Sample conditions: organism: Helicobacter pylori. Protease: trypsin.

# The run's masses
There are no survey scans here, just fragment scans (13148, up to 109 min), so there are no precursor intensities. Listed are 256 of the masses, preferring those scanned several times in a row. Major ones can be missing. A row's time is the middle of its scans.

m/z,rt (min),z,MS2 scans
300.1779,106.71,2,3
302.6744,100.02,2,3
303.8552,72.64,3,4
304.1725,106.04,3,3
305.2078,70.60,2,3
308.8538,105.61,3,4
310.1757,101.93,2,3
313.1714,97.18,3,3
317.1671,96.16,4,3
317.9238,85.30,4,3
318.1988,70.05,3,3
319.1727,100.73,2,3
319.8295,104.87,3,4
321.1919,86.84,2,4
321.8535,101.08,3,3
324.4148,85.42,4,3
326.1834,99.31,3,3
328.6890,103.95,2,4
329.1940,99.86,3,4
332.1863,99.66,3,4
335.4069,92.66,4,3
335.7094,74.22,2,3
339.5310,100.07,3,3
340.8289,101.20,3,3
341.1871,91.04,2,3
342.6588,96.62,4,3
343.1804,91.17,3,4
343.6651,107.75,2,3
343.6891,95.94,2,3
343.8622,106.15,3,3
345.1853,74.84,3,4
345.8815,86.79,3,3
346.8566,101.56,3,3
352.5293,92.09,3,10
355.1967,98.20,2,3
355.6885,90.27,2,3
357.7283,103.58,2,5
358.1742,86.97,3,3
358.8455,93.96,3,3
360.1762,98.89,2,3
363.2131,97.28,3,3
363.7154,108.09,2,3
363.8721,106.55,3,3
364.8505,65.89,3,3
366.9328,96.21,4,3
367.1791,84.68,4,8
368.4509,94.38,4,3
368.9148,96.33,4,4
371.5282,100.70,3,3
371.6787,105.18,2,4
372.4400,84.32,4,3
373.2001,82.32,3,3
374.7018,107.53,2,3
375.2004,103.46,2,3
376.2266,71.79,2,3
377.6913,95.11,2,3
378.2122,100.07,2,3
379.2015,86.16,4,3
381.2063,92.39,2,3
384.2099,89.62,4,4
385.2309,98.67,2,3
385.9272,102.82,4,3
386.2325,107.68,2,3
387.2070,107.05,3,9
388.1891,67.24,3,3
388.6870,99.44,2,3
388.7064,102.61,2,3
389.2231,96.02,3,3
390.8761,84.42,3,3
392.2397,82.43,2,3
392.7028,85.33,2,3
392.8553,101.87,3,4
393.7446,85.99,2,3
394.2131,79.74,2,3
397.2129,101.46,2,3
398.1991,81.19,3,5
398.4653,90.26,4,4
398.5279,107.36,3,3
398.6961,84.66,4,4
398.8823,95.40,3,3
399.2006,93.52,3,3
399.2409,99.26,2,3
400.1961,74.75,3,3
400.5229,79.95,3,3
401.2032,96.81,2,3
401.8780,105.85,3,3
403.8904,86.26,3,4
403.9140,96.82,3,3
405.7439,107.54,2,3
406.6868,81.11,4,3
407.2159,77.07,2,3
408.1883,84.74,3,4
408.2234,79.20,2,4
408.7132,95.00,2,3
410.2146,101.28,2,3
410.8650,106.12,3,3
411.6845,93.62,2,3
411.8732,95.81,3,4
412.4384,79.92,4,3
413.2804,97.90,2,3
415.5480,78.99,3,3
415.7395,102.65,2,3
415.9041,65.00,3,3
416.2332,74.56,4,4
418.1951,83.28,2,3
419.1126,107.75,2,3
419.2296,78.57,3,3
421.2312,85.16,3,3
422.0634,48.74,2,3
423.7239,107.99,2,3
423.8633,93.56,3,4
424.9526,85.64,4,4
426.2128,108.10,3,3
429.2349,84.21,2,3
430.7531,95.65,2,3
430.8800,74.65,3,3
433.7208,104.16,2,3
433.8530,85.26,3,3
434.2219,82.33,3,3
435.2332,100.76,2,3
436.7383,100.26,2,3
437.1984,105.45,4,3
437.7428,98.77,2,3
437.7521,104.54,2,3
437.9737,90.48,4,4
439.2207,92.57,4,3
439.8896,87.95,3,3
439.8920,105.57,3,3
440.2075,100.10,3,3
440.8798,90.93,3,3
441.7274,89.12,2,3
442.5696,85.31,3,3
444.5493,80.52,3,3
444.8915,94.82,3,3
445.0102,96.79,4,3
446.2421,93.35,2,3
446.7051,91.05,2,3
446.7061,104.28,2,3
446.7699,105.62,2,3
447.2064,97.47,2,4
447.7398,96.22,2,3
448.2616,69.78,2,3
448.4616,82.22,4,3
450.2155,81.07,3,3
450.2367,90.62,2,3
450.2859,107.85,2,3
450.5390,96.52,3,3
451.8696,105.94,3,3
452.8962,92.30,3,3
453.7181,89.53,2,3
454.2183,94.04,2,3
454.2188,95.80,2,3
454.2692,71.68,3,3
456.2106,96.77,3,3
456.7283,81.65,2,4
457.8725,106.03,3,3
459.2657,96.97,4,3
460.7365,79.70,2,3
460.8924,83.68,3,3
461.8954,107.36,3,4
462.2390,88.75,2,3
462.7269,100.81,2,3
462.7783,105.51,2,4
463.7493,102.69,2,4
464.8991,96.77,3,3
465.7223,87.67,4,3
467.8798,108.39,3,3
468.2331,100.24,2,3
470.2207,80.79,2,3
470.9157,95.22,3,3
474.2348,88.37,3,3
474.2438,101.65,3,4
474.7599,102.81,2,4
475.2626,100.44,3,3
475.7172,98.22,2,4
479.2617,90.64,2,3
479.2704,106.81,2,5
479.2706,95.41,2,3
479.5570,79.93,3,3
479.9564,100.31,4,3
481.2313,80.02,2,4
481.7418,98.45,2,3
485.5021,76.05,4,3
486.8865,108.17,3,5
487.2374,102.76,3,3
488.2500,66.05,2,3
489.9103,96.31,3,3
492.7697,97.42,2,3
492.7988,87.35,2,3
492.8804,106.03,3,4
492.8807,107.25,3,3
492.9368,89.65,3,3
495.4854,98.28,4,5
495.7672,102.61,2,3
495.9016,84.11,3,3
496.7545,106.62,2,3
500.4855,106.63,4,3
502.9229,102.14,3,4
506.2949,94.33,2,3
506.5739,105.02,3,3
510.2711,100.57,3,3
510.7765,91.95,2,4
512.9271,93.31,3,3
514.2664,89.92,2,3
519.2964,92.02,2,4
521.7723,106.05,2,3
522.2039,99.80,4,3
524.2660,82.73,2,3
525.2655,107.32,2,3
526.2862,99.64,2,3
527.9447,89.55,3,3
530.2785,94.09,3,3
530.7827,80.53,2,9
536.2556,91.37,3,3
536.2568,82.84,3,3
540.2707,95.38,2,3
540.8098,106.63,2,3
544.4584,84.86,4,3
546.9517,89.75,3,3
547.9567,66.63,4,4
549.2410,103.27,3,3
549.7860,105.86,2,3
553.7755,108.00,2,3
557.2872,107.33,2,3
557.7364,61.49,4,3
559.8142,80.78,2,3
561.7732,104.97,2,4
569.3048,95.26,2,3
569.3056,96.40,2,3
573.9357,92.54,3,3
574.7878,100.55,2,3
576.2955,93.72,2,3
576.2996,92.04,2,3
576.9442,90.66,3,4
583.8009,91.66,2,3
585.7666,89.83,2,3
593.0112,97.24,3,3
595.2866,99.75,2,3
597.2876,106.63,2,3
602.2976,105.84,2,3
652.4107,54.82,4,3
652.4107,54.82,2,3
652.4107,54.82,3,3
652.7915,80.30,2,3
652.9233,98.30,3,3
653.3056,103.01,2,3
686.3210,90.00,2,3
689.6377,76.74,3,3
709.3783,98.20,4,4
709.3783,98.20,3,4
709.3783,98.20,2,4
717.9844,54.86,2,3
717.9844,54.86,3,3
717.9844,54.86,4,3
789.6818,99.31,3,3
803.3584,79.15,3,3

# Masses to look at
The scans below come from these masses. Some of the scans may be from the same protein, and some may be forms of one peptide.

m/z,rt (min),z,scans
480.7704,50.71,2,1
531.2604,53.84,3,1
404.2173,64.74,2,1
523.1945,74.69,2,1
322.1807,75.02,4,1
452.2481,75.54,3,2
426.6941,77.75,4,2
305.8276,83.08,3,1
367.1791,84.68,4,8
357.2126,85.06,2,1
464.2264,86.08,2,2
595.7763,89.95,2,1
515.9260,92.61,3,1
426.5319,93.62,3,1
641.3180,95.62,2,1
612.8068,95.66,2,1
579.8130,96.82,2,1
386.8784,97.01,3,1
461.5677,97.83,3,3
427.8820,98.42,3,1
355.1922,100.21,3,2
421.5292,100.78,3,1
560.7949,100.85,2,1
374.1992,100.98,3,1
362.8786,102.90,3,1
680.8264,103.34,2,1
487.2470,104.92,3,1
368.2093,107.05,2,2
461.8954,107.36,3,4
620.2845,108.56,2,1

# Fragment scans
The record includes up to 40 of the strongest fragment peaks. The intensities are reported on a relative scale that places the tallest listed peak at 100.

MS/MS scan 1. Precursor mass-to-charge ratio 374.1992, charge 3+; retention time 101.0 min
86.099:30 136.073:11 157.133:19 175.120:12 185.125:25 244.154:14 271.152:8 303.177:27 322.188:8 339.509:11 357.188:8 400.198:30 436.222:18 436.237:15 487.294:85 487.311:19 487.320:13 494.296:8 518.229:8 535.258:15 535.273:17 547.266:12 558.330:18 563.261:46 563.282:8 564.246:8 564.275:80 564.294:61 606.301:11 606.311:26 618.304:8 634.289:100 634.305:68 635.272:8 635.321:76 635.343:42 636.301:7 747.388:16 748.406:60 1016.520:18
Match: (cam)-GREYALAQR
Confidence: 0.50
Also possible: none
Protein: Phosphoribosylamine--glycine ligase (purD, Q9ZK07), if the peptide is right
Peak annotations: y1 (175.120); y2 (303.177); y4 (487.294); y4^2+ (244.154); y5 (558.330); b2 (271.152); b3 (400.198); b4 (563.261); b5 (634.289); b6 (747.388); y3-NH3 (357.188); a5 (606.301)

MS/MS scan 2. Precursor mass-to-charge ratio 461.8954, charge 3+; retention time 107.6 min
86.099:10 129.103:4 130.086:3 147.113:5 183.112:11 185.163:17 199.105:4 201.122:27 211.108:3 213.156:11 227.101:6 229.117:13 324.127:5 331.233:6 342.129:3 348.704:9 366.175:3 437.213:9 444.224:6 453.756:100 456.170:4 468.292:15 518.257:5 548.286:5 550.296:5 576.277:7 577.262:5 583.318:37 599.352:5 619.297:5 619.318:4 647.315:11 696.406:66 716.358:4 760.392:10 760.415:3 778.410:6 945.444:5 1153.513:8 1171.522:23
Match: LVPEN(deam)GGPTNEQK
Confidence: 0.90
Also possible: none
Protein: Probable tautomerase HP_0924 (HP_0924, O25581) (or a close relative)
Peak annotations: y1 (147.113); y4 (518.257); y6 (716.358); y11 (1171.522); y1-H2O (129.103); y1-NH3 (130.086); y11-H2O (1153.513); y11-H2O^2+ (577.262); a2 (185.163); PEN(deam) internal (342.129); PEN(deam)GG internal (456.170)

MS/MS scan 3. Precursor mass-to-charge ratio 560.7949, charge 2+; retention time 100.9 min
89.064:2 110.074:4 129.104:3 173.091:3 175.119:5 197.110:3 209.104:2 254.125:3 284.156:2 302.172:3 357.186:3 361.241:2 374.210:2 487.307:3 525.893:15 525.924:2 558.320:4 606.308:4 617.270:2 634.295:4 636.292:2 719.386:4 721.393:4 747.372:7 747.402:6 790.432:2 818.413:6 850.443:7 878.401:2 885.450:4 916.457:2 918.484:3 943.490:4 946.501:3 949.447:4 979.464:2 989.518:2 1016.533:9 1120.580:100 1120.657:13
Match: (cam)-GREYALAQR
Confidence: 0.70
Also possible: none
Protein: Phosphoribosylamine--glycine ligase (purD, Q9ZK07), if the peptide is right
Peak annotations: y1 (175.119); y3 (374.210); y4 (487.307); y6 (721.393); y7 (850.443); b5 (634.295); b6 (747.372); b7 (818.413); y3-NH3 (357.186); y8-NH3 (989.518); b2-NH3 (254.125); b5-NH3 (617.270); a6 (719.386); precursor (1120.580)

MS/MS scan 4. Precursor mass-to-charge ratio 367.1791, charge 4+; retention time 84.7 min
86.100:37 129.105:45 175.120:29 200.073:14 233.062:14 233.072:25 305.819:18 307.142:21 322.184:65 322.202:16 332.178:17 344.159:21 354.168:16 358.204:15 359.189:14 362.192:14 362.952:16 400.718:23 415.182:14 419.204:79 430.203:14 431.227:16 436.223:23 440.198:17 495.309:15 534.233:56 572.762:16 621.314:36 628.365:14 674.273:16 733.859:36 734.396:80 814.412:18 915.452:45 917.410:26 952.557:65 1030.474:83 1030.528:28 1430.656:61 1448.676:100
Match: LKEEKGDN(deam)DNFR
Confidence: 0.60
Also possible: LKEEKGDNDN(deam)FR, 0.20
Same sequence; the site is what is uncertain.
Protein: Urease subunit beta (ureB, P69996)
Peak annotations (best match): y1 (175.120); y2 (322.184); y3 (436.223); b5 (628.365); b7^2+ (400.718); b8 (915.452); b8^3+ (305.819); b9 (1030.474); b9^3+ (344.159); b10^2+ (572.762); y3-NH3 (419.204); y4-NH3 (534.233)

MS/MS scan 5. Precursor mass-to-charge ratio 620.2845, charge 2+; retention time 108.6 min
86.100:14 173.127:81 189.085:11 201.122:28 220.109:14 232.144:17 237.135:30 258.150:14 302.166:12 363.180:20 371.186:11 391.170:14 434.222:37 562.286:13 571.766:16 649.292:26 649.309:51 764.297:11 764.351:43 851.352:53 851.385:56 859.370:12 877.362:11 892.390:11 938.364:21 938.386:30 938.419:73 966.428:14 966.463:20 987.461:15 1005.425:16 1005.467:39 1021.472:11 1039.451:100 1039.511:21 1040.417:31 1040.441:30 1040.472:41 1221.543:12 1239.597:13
Match: SITSSDSQAMGR
Confidence: 0.99
Also possible: none
Protein: Urease subunit beta (ureB, P69996)
Peak annotations: y2 (232.144); y3 (363.180); y4 (434.222); y5 (562.286); y6 (649.309); y8 (851.352); y9 (938.386); y10 (1039.451); b2 (201.122); b3 (302.166); b4-H2O (371.186); b9-H2O (859.370); a2 (173.127); TS internal (189.085)

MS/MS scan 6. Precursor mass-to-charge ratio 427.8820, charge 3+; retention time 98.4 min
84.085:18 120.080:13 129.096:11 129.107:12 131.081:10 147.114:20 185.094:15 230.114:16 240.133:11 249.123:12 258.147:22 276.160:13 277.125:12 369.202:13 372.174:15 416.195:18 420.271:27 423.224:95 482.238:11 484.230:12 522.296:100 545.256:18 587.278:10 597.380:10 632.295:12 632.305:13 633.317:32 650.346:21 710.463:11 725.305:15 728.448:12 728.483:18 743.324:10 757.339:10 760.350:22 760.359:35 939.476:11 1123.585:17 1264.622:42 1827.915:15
Match: (cam)-TKEESQVFEK
Confidence: 0.75
Also possible: TK(cam)EESQVFEK, 0.05
Same sequence; the site is what is uncertain.
Protein: a variant or close relative of Phosphoenolpyruvate synthase (ppsA, P56070), if the peptide is right
Peak annotations (best match): y1 (147.114); y2 (276.160); y3 (423.224); y4 (522.296); y5 (650.346); y6^2+ (369.202); y9 (1123.585); b4 (545.256); b5 (632.295); b6 (760.350); y2-H2O (258.147); y5-NH3 (633.317); b6-NH3 (743.324); b6-NH3^2+ (372.174); a1 (131.081); imm F (120.080)

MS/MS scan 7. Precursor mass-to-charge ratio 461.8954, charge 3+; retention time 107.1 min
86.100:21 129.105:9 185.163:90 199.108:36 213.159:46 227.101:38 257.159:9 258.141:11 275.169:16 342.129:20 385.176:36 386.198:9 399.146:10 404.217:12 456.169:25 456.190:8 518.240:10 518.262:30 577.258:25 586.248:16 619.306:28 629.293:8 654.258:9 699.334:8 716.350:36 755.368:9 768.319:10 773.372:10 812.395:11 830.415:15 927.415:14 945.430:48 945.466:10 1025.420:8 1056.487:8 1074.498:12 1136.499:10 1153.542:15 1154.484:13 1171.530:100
Same precursor as scan 2 and at about the same time. Shared peaks include that scan's y4, y6 and y11.
Match: LVPEN(deam)GGPTNEQK
Confidence: 0.95
Also possible: none
Protein: Probable tautomerase HP_0924 (HP_0924, O25581) (or a close relative)
Peak annotations: y2 (275.169); y3 (404.217); y4 (518.262); y5 (619.306); y6 (716.350); y7 (773.372); y8 (830.415); y9 (945.430); y11 (1171.530); b2 (213.159); y2-H2O (257.159); y2-NH3 (258.141); y3-H2O (386.198); y6-NH3 (699.334); y7-H2O (755.368); y8-H2O (812.395); y9-H2O (927.415); y11-NH3 (1154.484); y11-H2O^2+ (577.258); a2 (185.163); PT internal (199.108); PE internal (227.101); PEN(deam) internal (342.129)

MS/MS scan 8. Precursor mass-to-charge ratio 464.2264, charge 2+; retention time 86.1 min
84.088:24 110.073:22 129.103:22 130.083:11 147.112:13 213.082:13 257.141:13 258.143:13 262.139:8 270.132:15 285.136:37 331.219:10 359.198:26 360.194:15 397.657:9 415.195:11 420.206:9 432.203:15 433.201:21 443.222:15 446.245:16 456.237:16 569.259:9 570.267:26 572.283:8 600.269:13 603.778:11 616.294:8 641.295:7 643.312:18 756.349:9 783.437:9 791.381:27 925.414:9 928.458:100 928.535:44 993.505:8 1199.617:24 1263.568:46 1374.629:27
Match: HFFHPDK
Confidence: 0.95
Also possible: none
Protein: Outer membrane protein (F7218_01095, A0A7K1NYL6)
Peak annotations: y1 (147.112); y2 (262.139); y3 (359.198); y5 (643.312); b2 (285.136); b3 (432.203); b4 (569.259); y1-H2O (129.103); a2 (257.141); imm H (110.073)

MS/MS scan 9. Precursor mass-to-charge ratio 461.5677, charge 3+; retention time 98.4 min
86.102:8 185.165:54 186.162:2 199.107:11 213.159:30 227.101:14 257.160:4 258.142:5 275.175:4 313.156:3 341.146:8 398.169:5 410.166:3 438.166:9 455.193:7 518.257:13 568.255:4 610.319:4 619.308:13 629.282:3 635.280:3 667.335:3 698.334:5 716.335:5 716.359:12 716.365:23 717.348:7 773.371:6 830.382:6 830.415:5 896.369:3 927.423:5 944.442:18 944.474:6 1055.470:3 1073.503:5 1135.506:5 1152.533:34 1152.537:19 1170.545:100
Against scan 2, this peptide measures about 0.98 Da lighter. Recurring here: that scan's y4 and y6. Moved by the same mass: scan 2's y11 to 1170.545.
Match: LVPENGGPTNEQK
Confidence: 0.99
Also possible: none
Protein: Probable tautomerase HP_0924 (HP_0924, O25581) (or a close relative)
Peak annotations: y2 (275.175); y4 (518.257); y5 (619.308); y6 (716.359); y7 (773.371); y8 (830.415); y9 (944.442); y10 (1073.503); y11 (1170.545); b2 (213.159); b6 (610.319); b7 (667.335); y2-H2O (257.160); y2-NH3 (258.142); y6-H2O (698.334); y9-NH3 (927.423); y10-H2O (1055.470); y11-H2O (1152.533); a2 (185.165); PT internal (199.107); PE internal (227.101); PEN internal (341.146); PENG internal (398.169); PENGG internal (455.193)

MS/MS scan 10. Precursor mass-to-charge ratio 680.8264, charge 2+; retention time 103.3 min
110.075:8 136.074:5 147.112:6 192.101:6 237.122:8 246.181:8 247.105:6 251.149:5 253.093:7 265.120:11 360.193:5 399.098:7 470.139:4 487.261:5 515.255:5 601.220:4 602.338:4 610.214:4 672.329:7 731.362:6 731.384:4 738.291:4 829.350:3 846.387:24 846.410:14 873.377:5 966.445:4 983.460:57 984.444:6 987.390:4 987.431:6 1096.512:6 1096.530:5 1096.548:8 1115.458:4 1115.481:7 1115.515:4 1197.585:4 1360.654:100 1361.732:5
Match: YTIHDENNQVK
Confidence: 0.65
Also possible: YTIHDQDNQVK, 0.30
Different peptides fit this precursor.
Protein: Small ribosomal subunit protein uS17 (rpsQ, P66449), if the peptide is right
Peak annotations (best match): y1 (147.112); y2 (246.181); y6 (731.362); y7 (846.387); y8 (983.460); y9 (1096.530); y10 (1197.585); b2 (265.120); b4 (515.255); b7 (873.377); b8 (987.431); b9 (1115.481); y8-NH3 (966.445); b2-H2O (247.105); b3-H2O (360.193); a2 (237.122); precursor (1360.654); IH internal (251.149); HD internal (253.093); imm Y (136.074)

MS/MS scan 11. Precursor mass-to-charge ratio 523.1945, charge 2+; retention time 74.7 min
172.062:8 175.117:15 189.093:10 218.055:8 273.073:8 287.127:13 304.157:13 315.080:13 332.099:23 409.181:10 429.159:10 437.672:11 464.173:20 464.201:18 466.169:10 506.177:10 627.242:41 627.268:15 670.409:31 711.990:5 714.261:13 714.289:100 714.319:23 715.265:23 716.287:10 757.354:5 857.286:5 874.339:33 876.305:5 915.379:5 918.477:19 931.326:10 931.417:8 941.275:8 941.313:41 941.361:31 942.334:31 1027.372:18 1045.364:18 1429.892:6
Match: NGC(cam)SYC(cam)ER
Confidence: 0.95
Also possible: none
Protein: a variant or close relative of Thiol:disulfide interchange protein (DD776_02215, A0A083YFU3)
Peak annotations: y1 (175.117); y2 (304.157); y3 (464.201); y4 (627.268); y5 (714.289); y7 (931.326); y7^2+ (466.169); b3 (332.099); y2-NH3 (287.127); y6-NH3 (857.286); b3-NH3 (315.080)

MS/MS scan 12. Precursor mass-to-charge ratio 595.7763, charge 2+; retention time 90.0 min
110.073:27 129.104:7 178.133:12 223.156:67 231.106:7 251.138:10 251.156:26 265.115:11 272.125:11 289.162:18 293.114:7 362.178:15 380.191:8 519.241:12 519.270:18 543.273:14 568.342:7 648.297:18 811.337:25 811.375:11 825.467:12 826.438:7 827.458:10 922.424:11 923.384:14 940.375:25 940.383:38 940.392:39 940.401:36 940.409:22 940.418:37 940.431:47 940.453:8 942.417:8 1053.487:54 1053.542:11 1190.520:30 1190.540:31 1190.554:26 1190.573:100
Match: HIEYETENR
Confidence: 0.99
Also possible: none
Protein: Elongation factor Tu (tuf, P56003)
Peak annotations: y2 (289.162); y5 (648.297); y7 (940.401); y8 (1053.487); b3 (380.191); y7-NH3 (923.384); b3-H2O (362.178); a2 (223.156); precursor (1190.540); imm H (110.073)

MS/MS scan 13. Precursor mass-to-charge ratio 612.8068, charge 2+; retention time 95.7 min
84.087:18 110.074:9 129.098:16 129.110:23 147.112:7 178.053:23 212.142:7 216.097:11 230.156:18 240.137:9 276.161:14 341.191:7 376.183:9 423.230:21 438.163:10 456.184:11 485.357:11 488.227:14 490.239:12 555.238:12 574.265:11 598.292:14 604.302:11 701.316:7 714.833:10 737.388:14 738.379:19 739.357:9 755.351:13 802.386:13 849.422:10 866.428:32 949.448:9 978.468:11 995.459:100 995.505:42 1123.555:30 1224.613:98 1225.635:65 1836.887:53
Match: TKEESQVFEK
Confidence: 0.99
Also possible: none
Protein: a variant or close relative of Phosphoenolpyruvate synthase (ppsA, P56070)
Peak annotations: y1 (147.112); y2 (276.161); y3 (423.230); y6 (737.388); y7 (866.428); y8 (995.459); y9 (1123.555); b4 (488.227); b7 (802.386); b8 (949.448); b2-H2O (212.142); precursor-NH3^2+ (604.302); VFE internal (376.183)

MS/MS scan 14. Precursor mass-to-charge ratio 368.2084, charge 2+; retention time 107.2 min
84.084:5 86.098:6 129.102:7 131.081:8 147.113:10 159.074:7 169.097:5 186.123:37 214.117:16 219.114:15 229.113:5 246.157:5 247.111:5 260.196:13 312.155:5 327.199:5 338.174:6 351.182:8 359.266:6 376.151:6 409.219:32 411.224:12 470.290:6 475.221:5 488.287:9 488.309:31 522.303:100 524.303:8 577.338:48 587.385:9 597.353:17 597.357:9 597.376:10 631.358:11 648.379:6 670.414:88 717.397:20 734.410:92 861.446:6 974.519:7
Match: SASVMLK
Confidence: 0.60
Also possible: none
Protein: Flagellar M-ring protein (BB413_03765, A0A2A6XDU5), if the peptide is right
Peak annotations: y1 (147.113); y2 (260.196); y5 (577.338); y6 (648.379); b2 (159.074); y1-H2O (129.102); y6-NH3 (631.358); a2 (131.081); imm L/I (86.098)

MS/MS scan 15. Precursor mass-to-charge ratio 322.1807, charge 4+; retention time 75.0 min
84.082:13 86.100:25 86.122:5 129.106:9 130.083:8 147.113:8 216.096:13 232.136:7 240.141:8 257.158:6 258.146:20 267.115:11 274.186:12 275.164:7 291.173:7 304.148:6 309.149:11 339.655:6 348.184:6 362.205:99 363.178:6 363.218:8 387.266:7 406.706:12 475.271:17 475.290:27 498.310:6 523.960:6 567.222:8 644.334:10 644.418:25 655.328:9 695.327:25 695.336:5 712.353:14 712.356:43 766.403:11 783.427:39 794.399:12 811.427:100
Match: KFHNQGVISQK
Confidence: 0.98
Also possible: none
Protein: Outer membrane protein (DD776_06370, A0A496J7Q8)
Peak annotations: y1 (147.113); y3 (362.205); y4 (475.290); b5 (655.328); b6 (712.353); b7 (811.427); y2-NH3 (258.146); b6-NH3 (695.327); b7-NH3 (794.399); a7 (783.427); imm K-NH3 (84.082)

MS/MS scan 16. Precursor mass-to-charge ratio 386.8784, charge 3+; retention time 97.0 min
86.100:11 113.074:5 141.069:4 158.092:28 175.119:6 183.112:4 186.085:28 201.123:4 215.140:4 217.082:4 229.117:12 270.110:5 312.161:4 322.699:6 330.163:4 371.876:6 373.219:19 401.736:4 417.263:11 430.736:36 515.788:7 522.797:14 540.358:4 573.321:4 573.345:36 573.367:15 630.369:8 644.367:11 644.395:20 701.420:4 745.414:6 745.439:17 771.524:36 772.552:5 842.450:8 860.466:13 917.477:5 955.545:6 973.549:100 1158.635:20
Match: (cam)-GALDTAGVNKR
Confidence: 0.85
Also possible: none
Protein: Small ribosomal subunit protein uS12 (rpsL, P0A0X4)
Peak annotations: y1 (175.119); y3 (417.263); y5 (573.345); y6 (644.395); y6^2+ (322.699); y7 (745.439); y7^2+ (373.219); y8 (860.466); y8^2+ (430.736); y9 (973.549); y10^2+ (522.797); b2 (186.085); y8-H2O (842.450); y9-H2O (955.545); a2 (158.092); precursor (1158.635); LD-CO internal (201.123); DT internal (217.082); LD internal (229.117)

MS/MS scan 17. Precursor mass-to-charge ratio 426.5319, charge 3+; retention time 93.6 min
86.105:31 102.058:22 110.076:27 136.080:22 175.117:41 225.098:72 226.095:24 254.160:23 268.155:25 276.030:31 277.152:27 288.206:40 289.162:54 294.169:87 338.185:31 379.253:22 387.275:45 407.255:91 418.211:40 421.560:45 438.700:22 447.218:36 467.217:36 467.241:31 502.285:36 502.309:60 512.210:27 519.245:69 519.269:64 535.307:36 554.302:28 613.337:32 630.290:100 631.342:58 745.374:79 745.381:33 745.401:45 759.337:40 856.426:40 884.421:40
Match: SHIEYETENR
Confidence: 0.90
Also possible: none
Protein: Elongation factor Tu (tuf, P56003)
Peak annotations: y1 (175.117); y2 (289.162); y3 (418.211); y4 (519.245); b2 (225.098); b3 (338.185); b4 (467.217); b5 (630.290); b6 (759.337)

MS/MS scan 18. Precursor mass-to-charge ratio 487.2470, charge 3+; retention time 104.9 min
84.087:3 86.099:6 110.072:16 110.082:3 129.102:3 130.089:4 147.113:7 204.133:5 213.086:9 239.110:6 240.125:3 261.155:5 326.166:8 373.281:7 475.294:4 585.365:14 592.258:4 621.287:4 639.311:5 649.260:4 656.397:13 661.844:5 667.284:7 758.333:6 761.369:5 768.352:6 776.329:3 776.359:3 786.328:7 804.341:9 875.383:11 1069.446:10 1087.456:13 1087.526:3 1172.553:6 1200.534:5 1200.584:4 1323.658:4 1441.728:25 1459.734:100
Match: HTEGAGGGHAPDIIK
Confidence: 0.99
Also possible: none
Protein: Urease subunit beta (ureB, P69996)
Peak annotations: y1 (147.113); y3 (373.281); y5 (585.365); y6 (656.397); y14^2+ (661.844); b2 (239.110); b8 (667.284); b9 (804.341); b10 (875.383); b12 (1087.456); b13 (1200.534); y1-H2O (129.102); y1-NH3 (130.089); b7-H2O (592.258); b8-H2O (649.260); b9-H2O (786.328); b12-H2O (1069.446); a13 (1172.553); precursor (1459.734); PD internal (213.086); imm L/I (86.099); imm H (110.072)

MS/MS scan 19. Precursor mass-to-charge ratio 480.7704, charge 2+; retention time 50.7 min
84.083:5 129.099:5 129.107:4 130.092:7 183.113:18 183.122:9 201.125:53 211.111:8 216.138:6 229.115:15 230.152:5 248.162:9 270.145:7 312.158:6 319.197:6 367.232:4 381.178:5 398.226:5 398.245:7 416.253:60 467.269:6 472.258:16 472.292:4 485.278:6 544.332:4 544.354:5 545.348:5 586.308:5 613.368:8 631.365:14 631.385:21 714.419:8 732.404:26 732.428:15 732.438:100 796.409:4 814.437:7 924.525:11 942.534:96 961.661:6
Match: EVTSKPATK
Confidence: 0.99
Also possible: none
Protein: a variant or close relative of Urease subunit beta (ureB, P69996)
Peak annotations: y2 (248.162); y3 (319.197); y4 (416.253); y5 (544.354); y6 (631.385); y7 (732.428); b2 (229.115); b8 (814.437); y2-H2O (230.152); y4-H2O (398.245); y6-H2O (613.368); y7-H2O (714.419); b2-H2O (211.111); b3-H2O (312.158); b8-H2O (796.409); a2 (201.125); precursor-NH3^2+ (472.258); SK internal (216.138); PAT internal (270.145); imm K-NH3 (84.083)

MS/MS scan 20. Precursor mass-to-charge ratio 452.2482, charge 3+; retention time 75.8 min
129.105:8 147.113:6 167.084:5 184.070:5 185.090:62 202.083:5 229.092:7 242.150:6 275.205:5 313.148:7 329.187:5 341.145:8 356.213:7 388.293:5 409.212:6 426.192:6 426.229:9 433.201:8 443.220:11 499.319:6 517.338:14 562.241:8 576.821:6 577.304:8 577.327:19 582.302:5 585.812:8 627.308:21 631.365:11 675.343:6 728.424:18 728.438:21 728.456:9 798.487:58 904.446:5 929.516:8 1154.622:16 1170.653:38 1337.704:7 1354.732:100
Match: YTFTNPKDLKK
Confidence: 0.20
Also possible: (cam)-LAPSSIGLEPWK, 0.15
Different peptides fit this precursor.
Peak annotations (best match): y1 (147.113); y2 (275.205); y3 (388.293); y6 (728.456); precursor (1354.732)

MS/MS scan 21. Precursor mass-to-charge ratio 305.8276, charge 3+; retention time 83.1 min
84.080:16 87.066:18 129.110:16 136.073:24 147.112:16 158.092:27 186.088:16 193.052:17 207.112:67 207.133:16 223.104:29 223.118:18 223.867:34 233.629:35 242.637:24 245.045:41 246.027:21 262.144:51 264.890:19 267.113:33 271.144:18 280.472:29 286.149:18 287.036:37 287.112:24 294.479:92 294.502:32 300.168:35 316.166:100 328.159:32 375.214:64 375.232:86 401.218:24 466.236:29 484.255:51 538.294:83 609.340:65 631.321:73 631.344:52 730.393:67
Match: NAVFEHAK
Confidence: 0.99
Also possible: none
Protein: Peptidyl-tRNA hydrolase (pth, A0ABD7CEN5)
Peak annotations: y1 (147.112); y4 (484.255); y5 (631.321); y5^2+ (316.166); y6 (730.393); y7^2+ (401.218); b2 (186.088); y4-H2O (466.236); a2 (158.092); imm K-NH3 (84.080)

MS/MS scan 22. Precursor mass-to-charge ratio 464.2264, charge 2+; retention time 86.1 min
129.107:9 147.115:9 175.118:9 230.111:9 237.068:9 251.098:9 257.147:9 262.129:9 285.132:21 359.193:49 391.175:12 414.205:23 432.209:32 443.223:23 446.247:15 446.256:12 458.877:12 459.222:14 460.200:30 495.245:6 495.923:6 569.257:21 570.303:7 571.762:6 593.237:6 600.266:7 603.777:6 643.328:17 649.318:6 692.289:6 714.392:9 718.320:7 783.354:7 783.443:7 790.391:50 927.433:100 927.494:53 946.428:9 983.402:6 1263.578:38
Same precursor as scan 8 and at about the same time. Recurring here: that scan's b2, b3, b4, y1, y3 and y5.
Match: HFFHPDK
Confidence: 0.95
Also possible: none
Protein: Outer membrane protein (F7218_01095, A0A7K1NYL6)
Peak annotations: y1 (147.115); y3 (359.193); y5 (643.328); y6 (790.391); b2 (285.132); b3 (432.209); b4 (569.257); b6^2+ (391.175)

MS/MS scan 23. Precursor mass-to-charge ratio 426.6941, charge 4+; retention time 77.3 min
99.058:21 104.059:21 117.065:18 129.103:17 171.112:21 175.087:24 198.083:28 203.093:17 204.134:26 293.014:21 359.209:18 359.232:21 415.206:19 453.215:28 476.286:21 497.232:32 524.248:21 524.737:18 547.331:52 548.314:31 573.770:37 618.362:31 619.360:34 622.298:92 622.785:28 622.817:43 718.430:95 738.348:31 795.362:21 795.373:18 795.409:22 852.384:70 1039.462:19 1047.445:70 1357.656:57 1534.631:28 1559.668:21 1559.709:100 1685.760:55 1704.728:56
Match: GSAMNPVDHPH(cam)GGGEGK
Confidence: 0.20
Also possible: GSAMNPVDH(cam)PHGGGEGK, 0.10
Same sequence; the site is what is uncertain.
Protein: Large ribosomal subunit protein uL2 (rplB, P56030), if the peptide is right
Peak annotations (best match): y2 (204.134); y8 (795.373); y10 (1047.445); y11^2+ (573.770); y12^2+ (622.298); y12^3+ (415.206); y13^3+ (453.215); y15 (1559.709); y1-H2O (129.103); b3-H2O (198.083); a2 (117.065); precursor^2+ (852.384)

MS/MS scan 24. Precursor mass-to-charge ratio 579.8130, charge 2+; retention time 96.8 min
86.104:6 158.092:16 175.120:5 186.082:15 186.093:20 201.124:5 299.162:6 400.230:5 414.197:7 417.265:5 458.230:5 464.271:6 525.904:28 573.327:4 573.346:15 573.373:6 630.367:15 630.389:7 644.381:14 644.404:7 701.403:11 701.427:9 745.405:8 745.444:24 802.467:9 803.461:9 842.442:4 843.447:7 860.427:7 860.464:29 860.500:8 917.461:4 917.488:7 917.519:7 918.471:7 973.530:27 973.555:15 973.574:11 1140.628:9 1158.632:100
Same neutral mass as scan 16, at another charge and at about the same time. The peaks in common include that scan's y1, y3, y5, y6, y7, y8 and y9.
Match: (cam)-GALDTAGVNKR
Confidence: 0.75
Also possible: none
Protein: Small ribosomal subunit protein uS12 (rpsL, P0A0X4), if the peptide is right
Peak annotations: y1 (175.120); y3 (417.265); y5 (573.346); y6 (644.381); y7 (745.444); y8 (860.464); y9 (973.555); b4 (414.197); y3-NH3 (400.230); y8-H2O (842.442); y8-NH3 (843.447); a2 (158.092); precursor (1158.632)

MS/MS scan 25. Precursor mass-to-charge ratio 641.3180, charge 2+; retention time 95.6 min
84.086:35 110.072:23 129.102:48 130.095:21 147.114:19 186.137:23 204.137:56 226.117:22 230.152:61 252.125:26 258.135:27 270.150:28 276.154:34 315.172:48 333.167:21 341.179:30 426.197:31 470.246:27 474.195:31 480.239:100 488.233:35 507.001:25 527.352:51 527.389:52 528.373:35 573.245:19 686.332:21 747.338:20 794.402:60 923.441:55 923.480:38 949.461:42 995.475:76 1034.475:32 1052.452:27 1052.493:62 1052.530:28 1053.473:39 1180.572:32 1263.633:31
Relative to scan 13, this peptide measures about 57.02 Da heavier. Shared peaks include scan 13's b4, b8 and y1. Shifted by that mass: that scan's y6 to 794.402, y7 to 923.441, y8 to 1052.493, y9 to 1180.572.
Match: TKEESQVFE(cam)K
Confidence: 0.75
Also possible: none
Protein: a variant or close relative of Phosphoenolpyruvate synthase (ppsA, P56070), if the peptide is right
Peak annotations: y1 (147.114); y3 (480.239); y6 (794.402); y7 (923.441); y8 (1052.493); y9 (1180.572); b2 (230.152); b4 (488.233); b8 (949.461); y1-H2O (129.102); y2-H2O (315.172); y8-H2O (1034.475); b3-H2O (341.179)

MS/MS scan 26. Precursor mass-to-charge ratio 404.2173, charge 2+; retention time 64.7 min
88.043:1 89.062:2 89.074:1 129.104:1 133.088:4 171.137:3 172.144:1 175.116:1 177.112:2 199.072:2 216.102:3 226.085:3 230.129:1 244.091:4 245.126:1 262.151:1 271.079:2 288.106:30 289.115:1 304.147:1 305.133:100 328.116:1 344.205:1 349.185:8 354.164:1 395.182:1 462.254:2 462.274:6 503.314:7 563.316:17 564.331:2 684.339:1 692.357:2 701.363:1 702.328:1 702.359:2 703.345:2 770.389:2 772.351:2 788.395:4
Match: unidentified

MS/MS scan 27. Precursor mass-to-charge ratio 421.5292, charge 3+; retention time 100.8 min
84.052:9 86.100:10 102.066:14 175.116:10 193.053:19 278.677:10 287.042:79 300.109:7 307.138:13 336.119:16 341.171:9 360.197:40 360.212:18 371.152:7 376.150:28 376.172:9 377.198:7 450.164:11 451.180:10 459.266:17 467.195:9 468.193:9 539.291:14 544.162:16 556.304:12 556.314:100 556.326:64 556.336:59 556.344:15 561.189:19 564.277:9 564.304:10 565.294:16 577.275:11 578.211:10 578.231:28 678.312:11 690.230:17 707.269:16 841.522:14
Match: YGDNQEPVNAR
Confidence: 0.99
Also possible: none
Protein: TonB-dependent receptor family protein (F7218_04630, A0A7K1P0Z6)
Peak annotations: y1 (175.116); y3 (360.197); y4 (459.266); y5 (556.326); b3 (336.119); b4 (450.164); b5 (578.211); b6 (707.269); y5-NH3 (539.291); b5-NH3 (561.189); b6-NH3 (690.230)

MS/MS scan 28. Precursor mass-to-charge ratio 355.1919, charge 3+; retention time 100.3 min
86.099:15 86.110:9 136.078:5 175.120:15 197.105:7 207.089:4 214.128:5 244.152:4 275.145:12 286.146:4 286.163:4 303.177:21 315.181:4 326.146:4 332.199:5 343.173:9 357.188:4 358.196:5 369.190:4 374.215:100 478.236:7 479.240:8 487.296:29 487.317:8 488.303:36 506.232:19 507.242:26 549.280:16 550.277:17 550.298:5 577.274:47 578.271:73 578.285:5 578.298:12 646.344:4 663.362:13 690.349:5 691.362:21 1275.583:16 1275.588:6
Match: GREYALAQR
Confidence: 0.99
Also possible: none
Protein: Phosphoribosylamine--glycine ligase (purD, Q9ZK07)
Peak annotations: y1 (175.120); y2 (303.177); y3 (374.215); y4 (487.296); y4^2+ (244.152); b2 (214.128); b3 (343.173); b4 (506.232); b5 (577.274); b6 (690.349); y2-NH3 (286.146); y3-NH3 (357.188); b2-NH3 (197.105); b3-NH3 (326.146); a3 (315.181); a5 (549.280); imm L/I (86.099); imm Y (136.078)

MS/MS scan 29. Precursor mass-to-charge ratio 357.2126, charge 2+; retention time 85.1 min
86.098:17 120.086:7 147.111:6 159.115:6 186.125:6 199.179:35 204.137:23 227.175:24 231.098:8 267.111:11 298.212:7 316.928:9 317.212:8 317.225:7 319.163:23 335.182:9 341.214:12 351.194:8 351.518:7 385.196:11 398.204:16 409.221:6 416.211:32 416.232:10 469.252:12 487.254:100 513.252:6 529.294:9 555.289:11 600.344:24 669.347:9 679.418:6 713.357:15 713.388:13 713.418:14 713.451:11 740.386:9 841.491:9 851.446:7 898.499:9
Match: IIAPN(deam)GK
Confidence: 0.99
Also possible: none
Protein: Carbon-nitrogen hydrolase family protein (HGK51_01585, A0ABD7CB51)
Peak annotations: y1 (147.111); y2 (204.137); y3 (319.163); y4 (416.211); y5 (487.254); y6 (600.344); b2 (227.175); b3 (298.212); y2-H2O (186.125); y4-H2O (398.204); a2 (199.179); precursor (713.418); imm L/I (86.098)

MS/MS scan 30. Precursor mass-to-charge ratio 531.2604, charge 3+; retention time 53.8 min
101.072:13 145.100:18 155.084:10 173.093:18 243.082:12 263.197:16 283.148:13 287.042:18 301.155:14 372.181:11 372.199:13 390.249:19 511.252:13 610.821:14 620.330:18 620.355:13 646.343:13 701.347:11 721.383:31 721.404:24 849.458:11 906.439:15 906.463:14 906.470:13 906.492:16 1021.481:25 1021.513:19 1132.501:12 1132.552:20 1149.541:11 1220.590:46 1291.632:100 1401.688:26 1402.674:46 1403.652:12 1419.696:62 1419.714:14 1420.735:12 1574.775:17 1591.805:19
Match: ATQAAQDGQTTESRK
Confidence: 0.99
Also possible: none
Protein: Flagellin A (flaA, P0A0S1)
Peak annotations: y3 (390.249); y5 (620.330); y6 (721.383); y7 (849.458); y8 (906.463); y9 (1021.481); y9^2+ (511.252); y10 (1149.541); y11 (1220.590); y12 (1291.632); y13 (1419.696); b2 (173.093); b3 (301.155); b4 (372.181); y10-NH3 (1132.501); y13-H2O (1401.688); y13-NH3 (1402.674); y13-H2O^2+ (701.347); b2-H2O (155.084); imm Q (101.072)

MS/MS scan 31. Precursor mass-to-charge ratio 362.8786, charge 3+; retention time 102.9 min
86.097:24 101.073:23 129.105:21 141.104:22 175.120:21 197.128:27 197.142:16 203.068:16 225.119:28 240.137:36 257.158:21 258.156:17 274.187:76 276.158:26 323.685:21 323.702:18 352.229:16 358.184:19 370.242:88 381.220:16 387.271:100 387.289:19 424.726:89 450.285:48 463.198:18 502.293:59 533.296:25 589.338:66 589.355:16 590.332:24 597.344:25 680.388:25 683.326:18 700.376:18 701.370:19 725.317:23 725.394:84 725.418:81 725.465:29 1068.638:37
Match: (cam)-KAIQSDIVR
Confidence: 0.65
Also possible: K(cam)AIQSDIVR, 0.05
Same sequence; the site is what is uncertain.
Protein: Flagellin A (flaA, P0A0S1), if the peptide is right
Peak annotations (best match): y1 (175.120); y2 (274.187); y3 (387.271); y4 (502.293); y5 (589.338); b2 (257.158); b3 (370.242); b6 (700.376); b2-NH3 (240.137); b3-H2O (352.229); b6-NH3 (683.326); imm L/I (86.097)

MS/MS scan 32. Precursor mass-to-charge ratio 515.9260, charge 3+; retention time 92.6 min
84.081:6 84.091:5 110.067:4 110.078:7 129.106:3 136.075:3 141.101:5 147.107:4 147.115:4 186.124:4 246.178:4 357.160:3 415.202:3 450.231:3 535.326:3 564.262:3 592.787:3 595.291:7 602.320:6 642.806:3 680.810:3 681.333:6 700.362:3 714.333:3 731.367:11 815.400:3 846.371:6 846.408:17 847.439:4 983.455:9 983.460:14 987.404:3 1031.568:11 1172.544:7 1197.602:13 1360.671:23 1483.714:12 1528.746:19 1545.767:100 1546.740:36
Match: (cam)-KYTIHDENNQVK
Confidence: 0.70
Also possible: K(cam)YTIHDENNQVK, 0.20
Same sequence; the site is what is uncertain.
Protein: Small ribosomal subunit protein uS17 (rpsQ, P66449)
Peak annotations (best match): y1 (147.115); y2 (246.178); y5 (602.320); y6 (731.367); y7 (846.408); y8 (983.455); y10 (1197.602); y11 (1360.671); b1 (186.124); b3 (450.231); b6 (815.400); b9 (1172.544); y6-NH3 (714.333); precursor (1545.767); imm K-NH3 (84.081); imm Y (136.075)

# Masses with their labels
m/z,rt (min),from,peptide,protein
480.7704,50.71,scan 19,EVTSKPATK,a variant or close relative of ureB
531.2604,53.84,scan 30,ATQAAQDGQTTESRK,flaA
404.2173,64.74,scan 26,unlabelled,-
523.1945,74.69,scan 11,NGC(cam)SYC(cam)ER,a variant or close relative of Thiol:disulfide interchange protein (A0A083YFU3)
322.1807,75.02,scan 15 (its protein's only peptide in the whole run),KFHNQGVISQK,Outer membrane protein (A0A496J7Q8) (rests on one peptide)
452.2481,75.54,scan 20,YTFTNPKDLKK (only a guess),-
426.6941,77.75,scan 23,GSAMNPVDHPH(cam)GGGEGK (only a guess),"rplB, if the peptide is right"
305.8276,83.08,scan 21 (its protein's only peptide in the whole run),NAVFEHAK,pth (rests on one peptide)
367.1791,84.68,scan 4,LKEEKGDN(deam)DNFR (site uncertain),ureB
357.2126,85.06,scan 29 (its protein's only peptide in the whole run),IIAPN(deam)GK,Carbon-nitrogen hydrolase family protein (A0ABD7CB51) (rests on one peptide)
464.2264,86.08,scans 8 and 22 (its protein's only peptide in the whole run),HFFHPDK,Outer membrane protein (A0A7K1NYL6) (rests on one peptide)
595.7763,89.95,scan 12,HIEYETENR,tuf
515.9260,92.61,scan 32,(cam)-KYTIHDENNQVK (site uncertain),rpsQ
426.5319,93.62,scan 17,SHIEYETENR,tuf
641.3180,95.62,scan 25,TKEESQVFE(cam)K (uncertain),"a variant or close relative of ppsA, if the peptide is right"
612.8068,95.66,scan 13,TKEESQVFEK,a variant or close relative of ppsA
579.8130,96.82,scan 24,(cam)-GALDTAGVNKR (uncertain),"rpsL, if the peptide is right"
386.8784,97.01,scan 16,(cam)-GALDTAGVNKR,rpsL
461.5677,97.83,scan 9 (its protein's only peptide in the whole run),LVPENGGPTNEQK,HP_0924 (or a close relative) (rests on one peptide)
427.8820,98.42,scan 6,(cam)-TKEESQVFEK (uncertain),"a variant or close relative of ppsA, if the peptide is right"
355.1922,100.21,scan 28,GREYALAQR,purD
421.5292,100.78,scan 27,YGDNQEPVNAR,TonB-dependent receptor family protein (A0A7K1P0Z6)
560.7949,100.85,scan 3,(cam)-GREYALAQR (uncertain),"purD, if the peptide is right"
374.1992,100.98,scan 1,(cam)-GREYALAQR (uncertain),"purD, if the peptide is right"
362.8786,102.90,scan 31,(cam)-KAIQSDIVR (uncertain),"flaA, if the peptide is right"
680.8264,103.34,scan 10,YTIHDENNQVK (uncertain),"rpsQ, if the peptide is right"
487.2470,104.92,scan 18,HTEGAGGGHAPDIIK,ureB
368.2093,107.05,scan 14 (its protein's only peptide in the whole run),SASVMLK (uncertain),"Flagellar M-ring protein (A0A2A6XDU5), if the peptide is right (rests on one peptide)"
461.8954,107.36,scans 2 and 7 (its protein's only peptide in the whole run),LVPEN(deam)GGPTNEQK,HP_0924 (or a close relative) (rests on one peptide)
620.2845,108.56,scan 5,SITSSDSQAMGR,ureB

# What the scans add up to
- Scans 4, 5, 18 and 19: 4 peptides of Urease subunit beta (ureB, P69996) or of its close relatives.
- Scans 12 and 17: 2 peptides of Elongation factor Tu (tuf, P56003). These scans cover residues 66-75 of its 399 residues.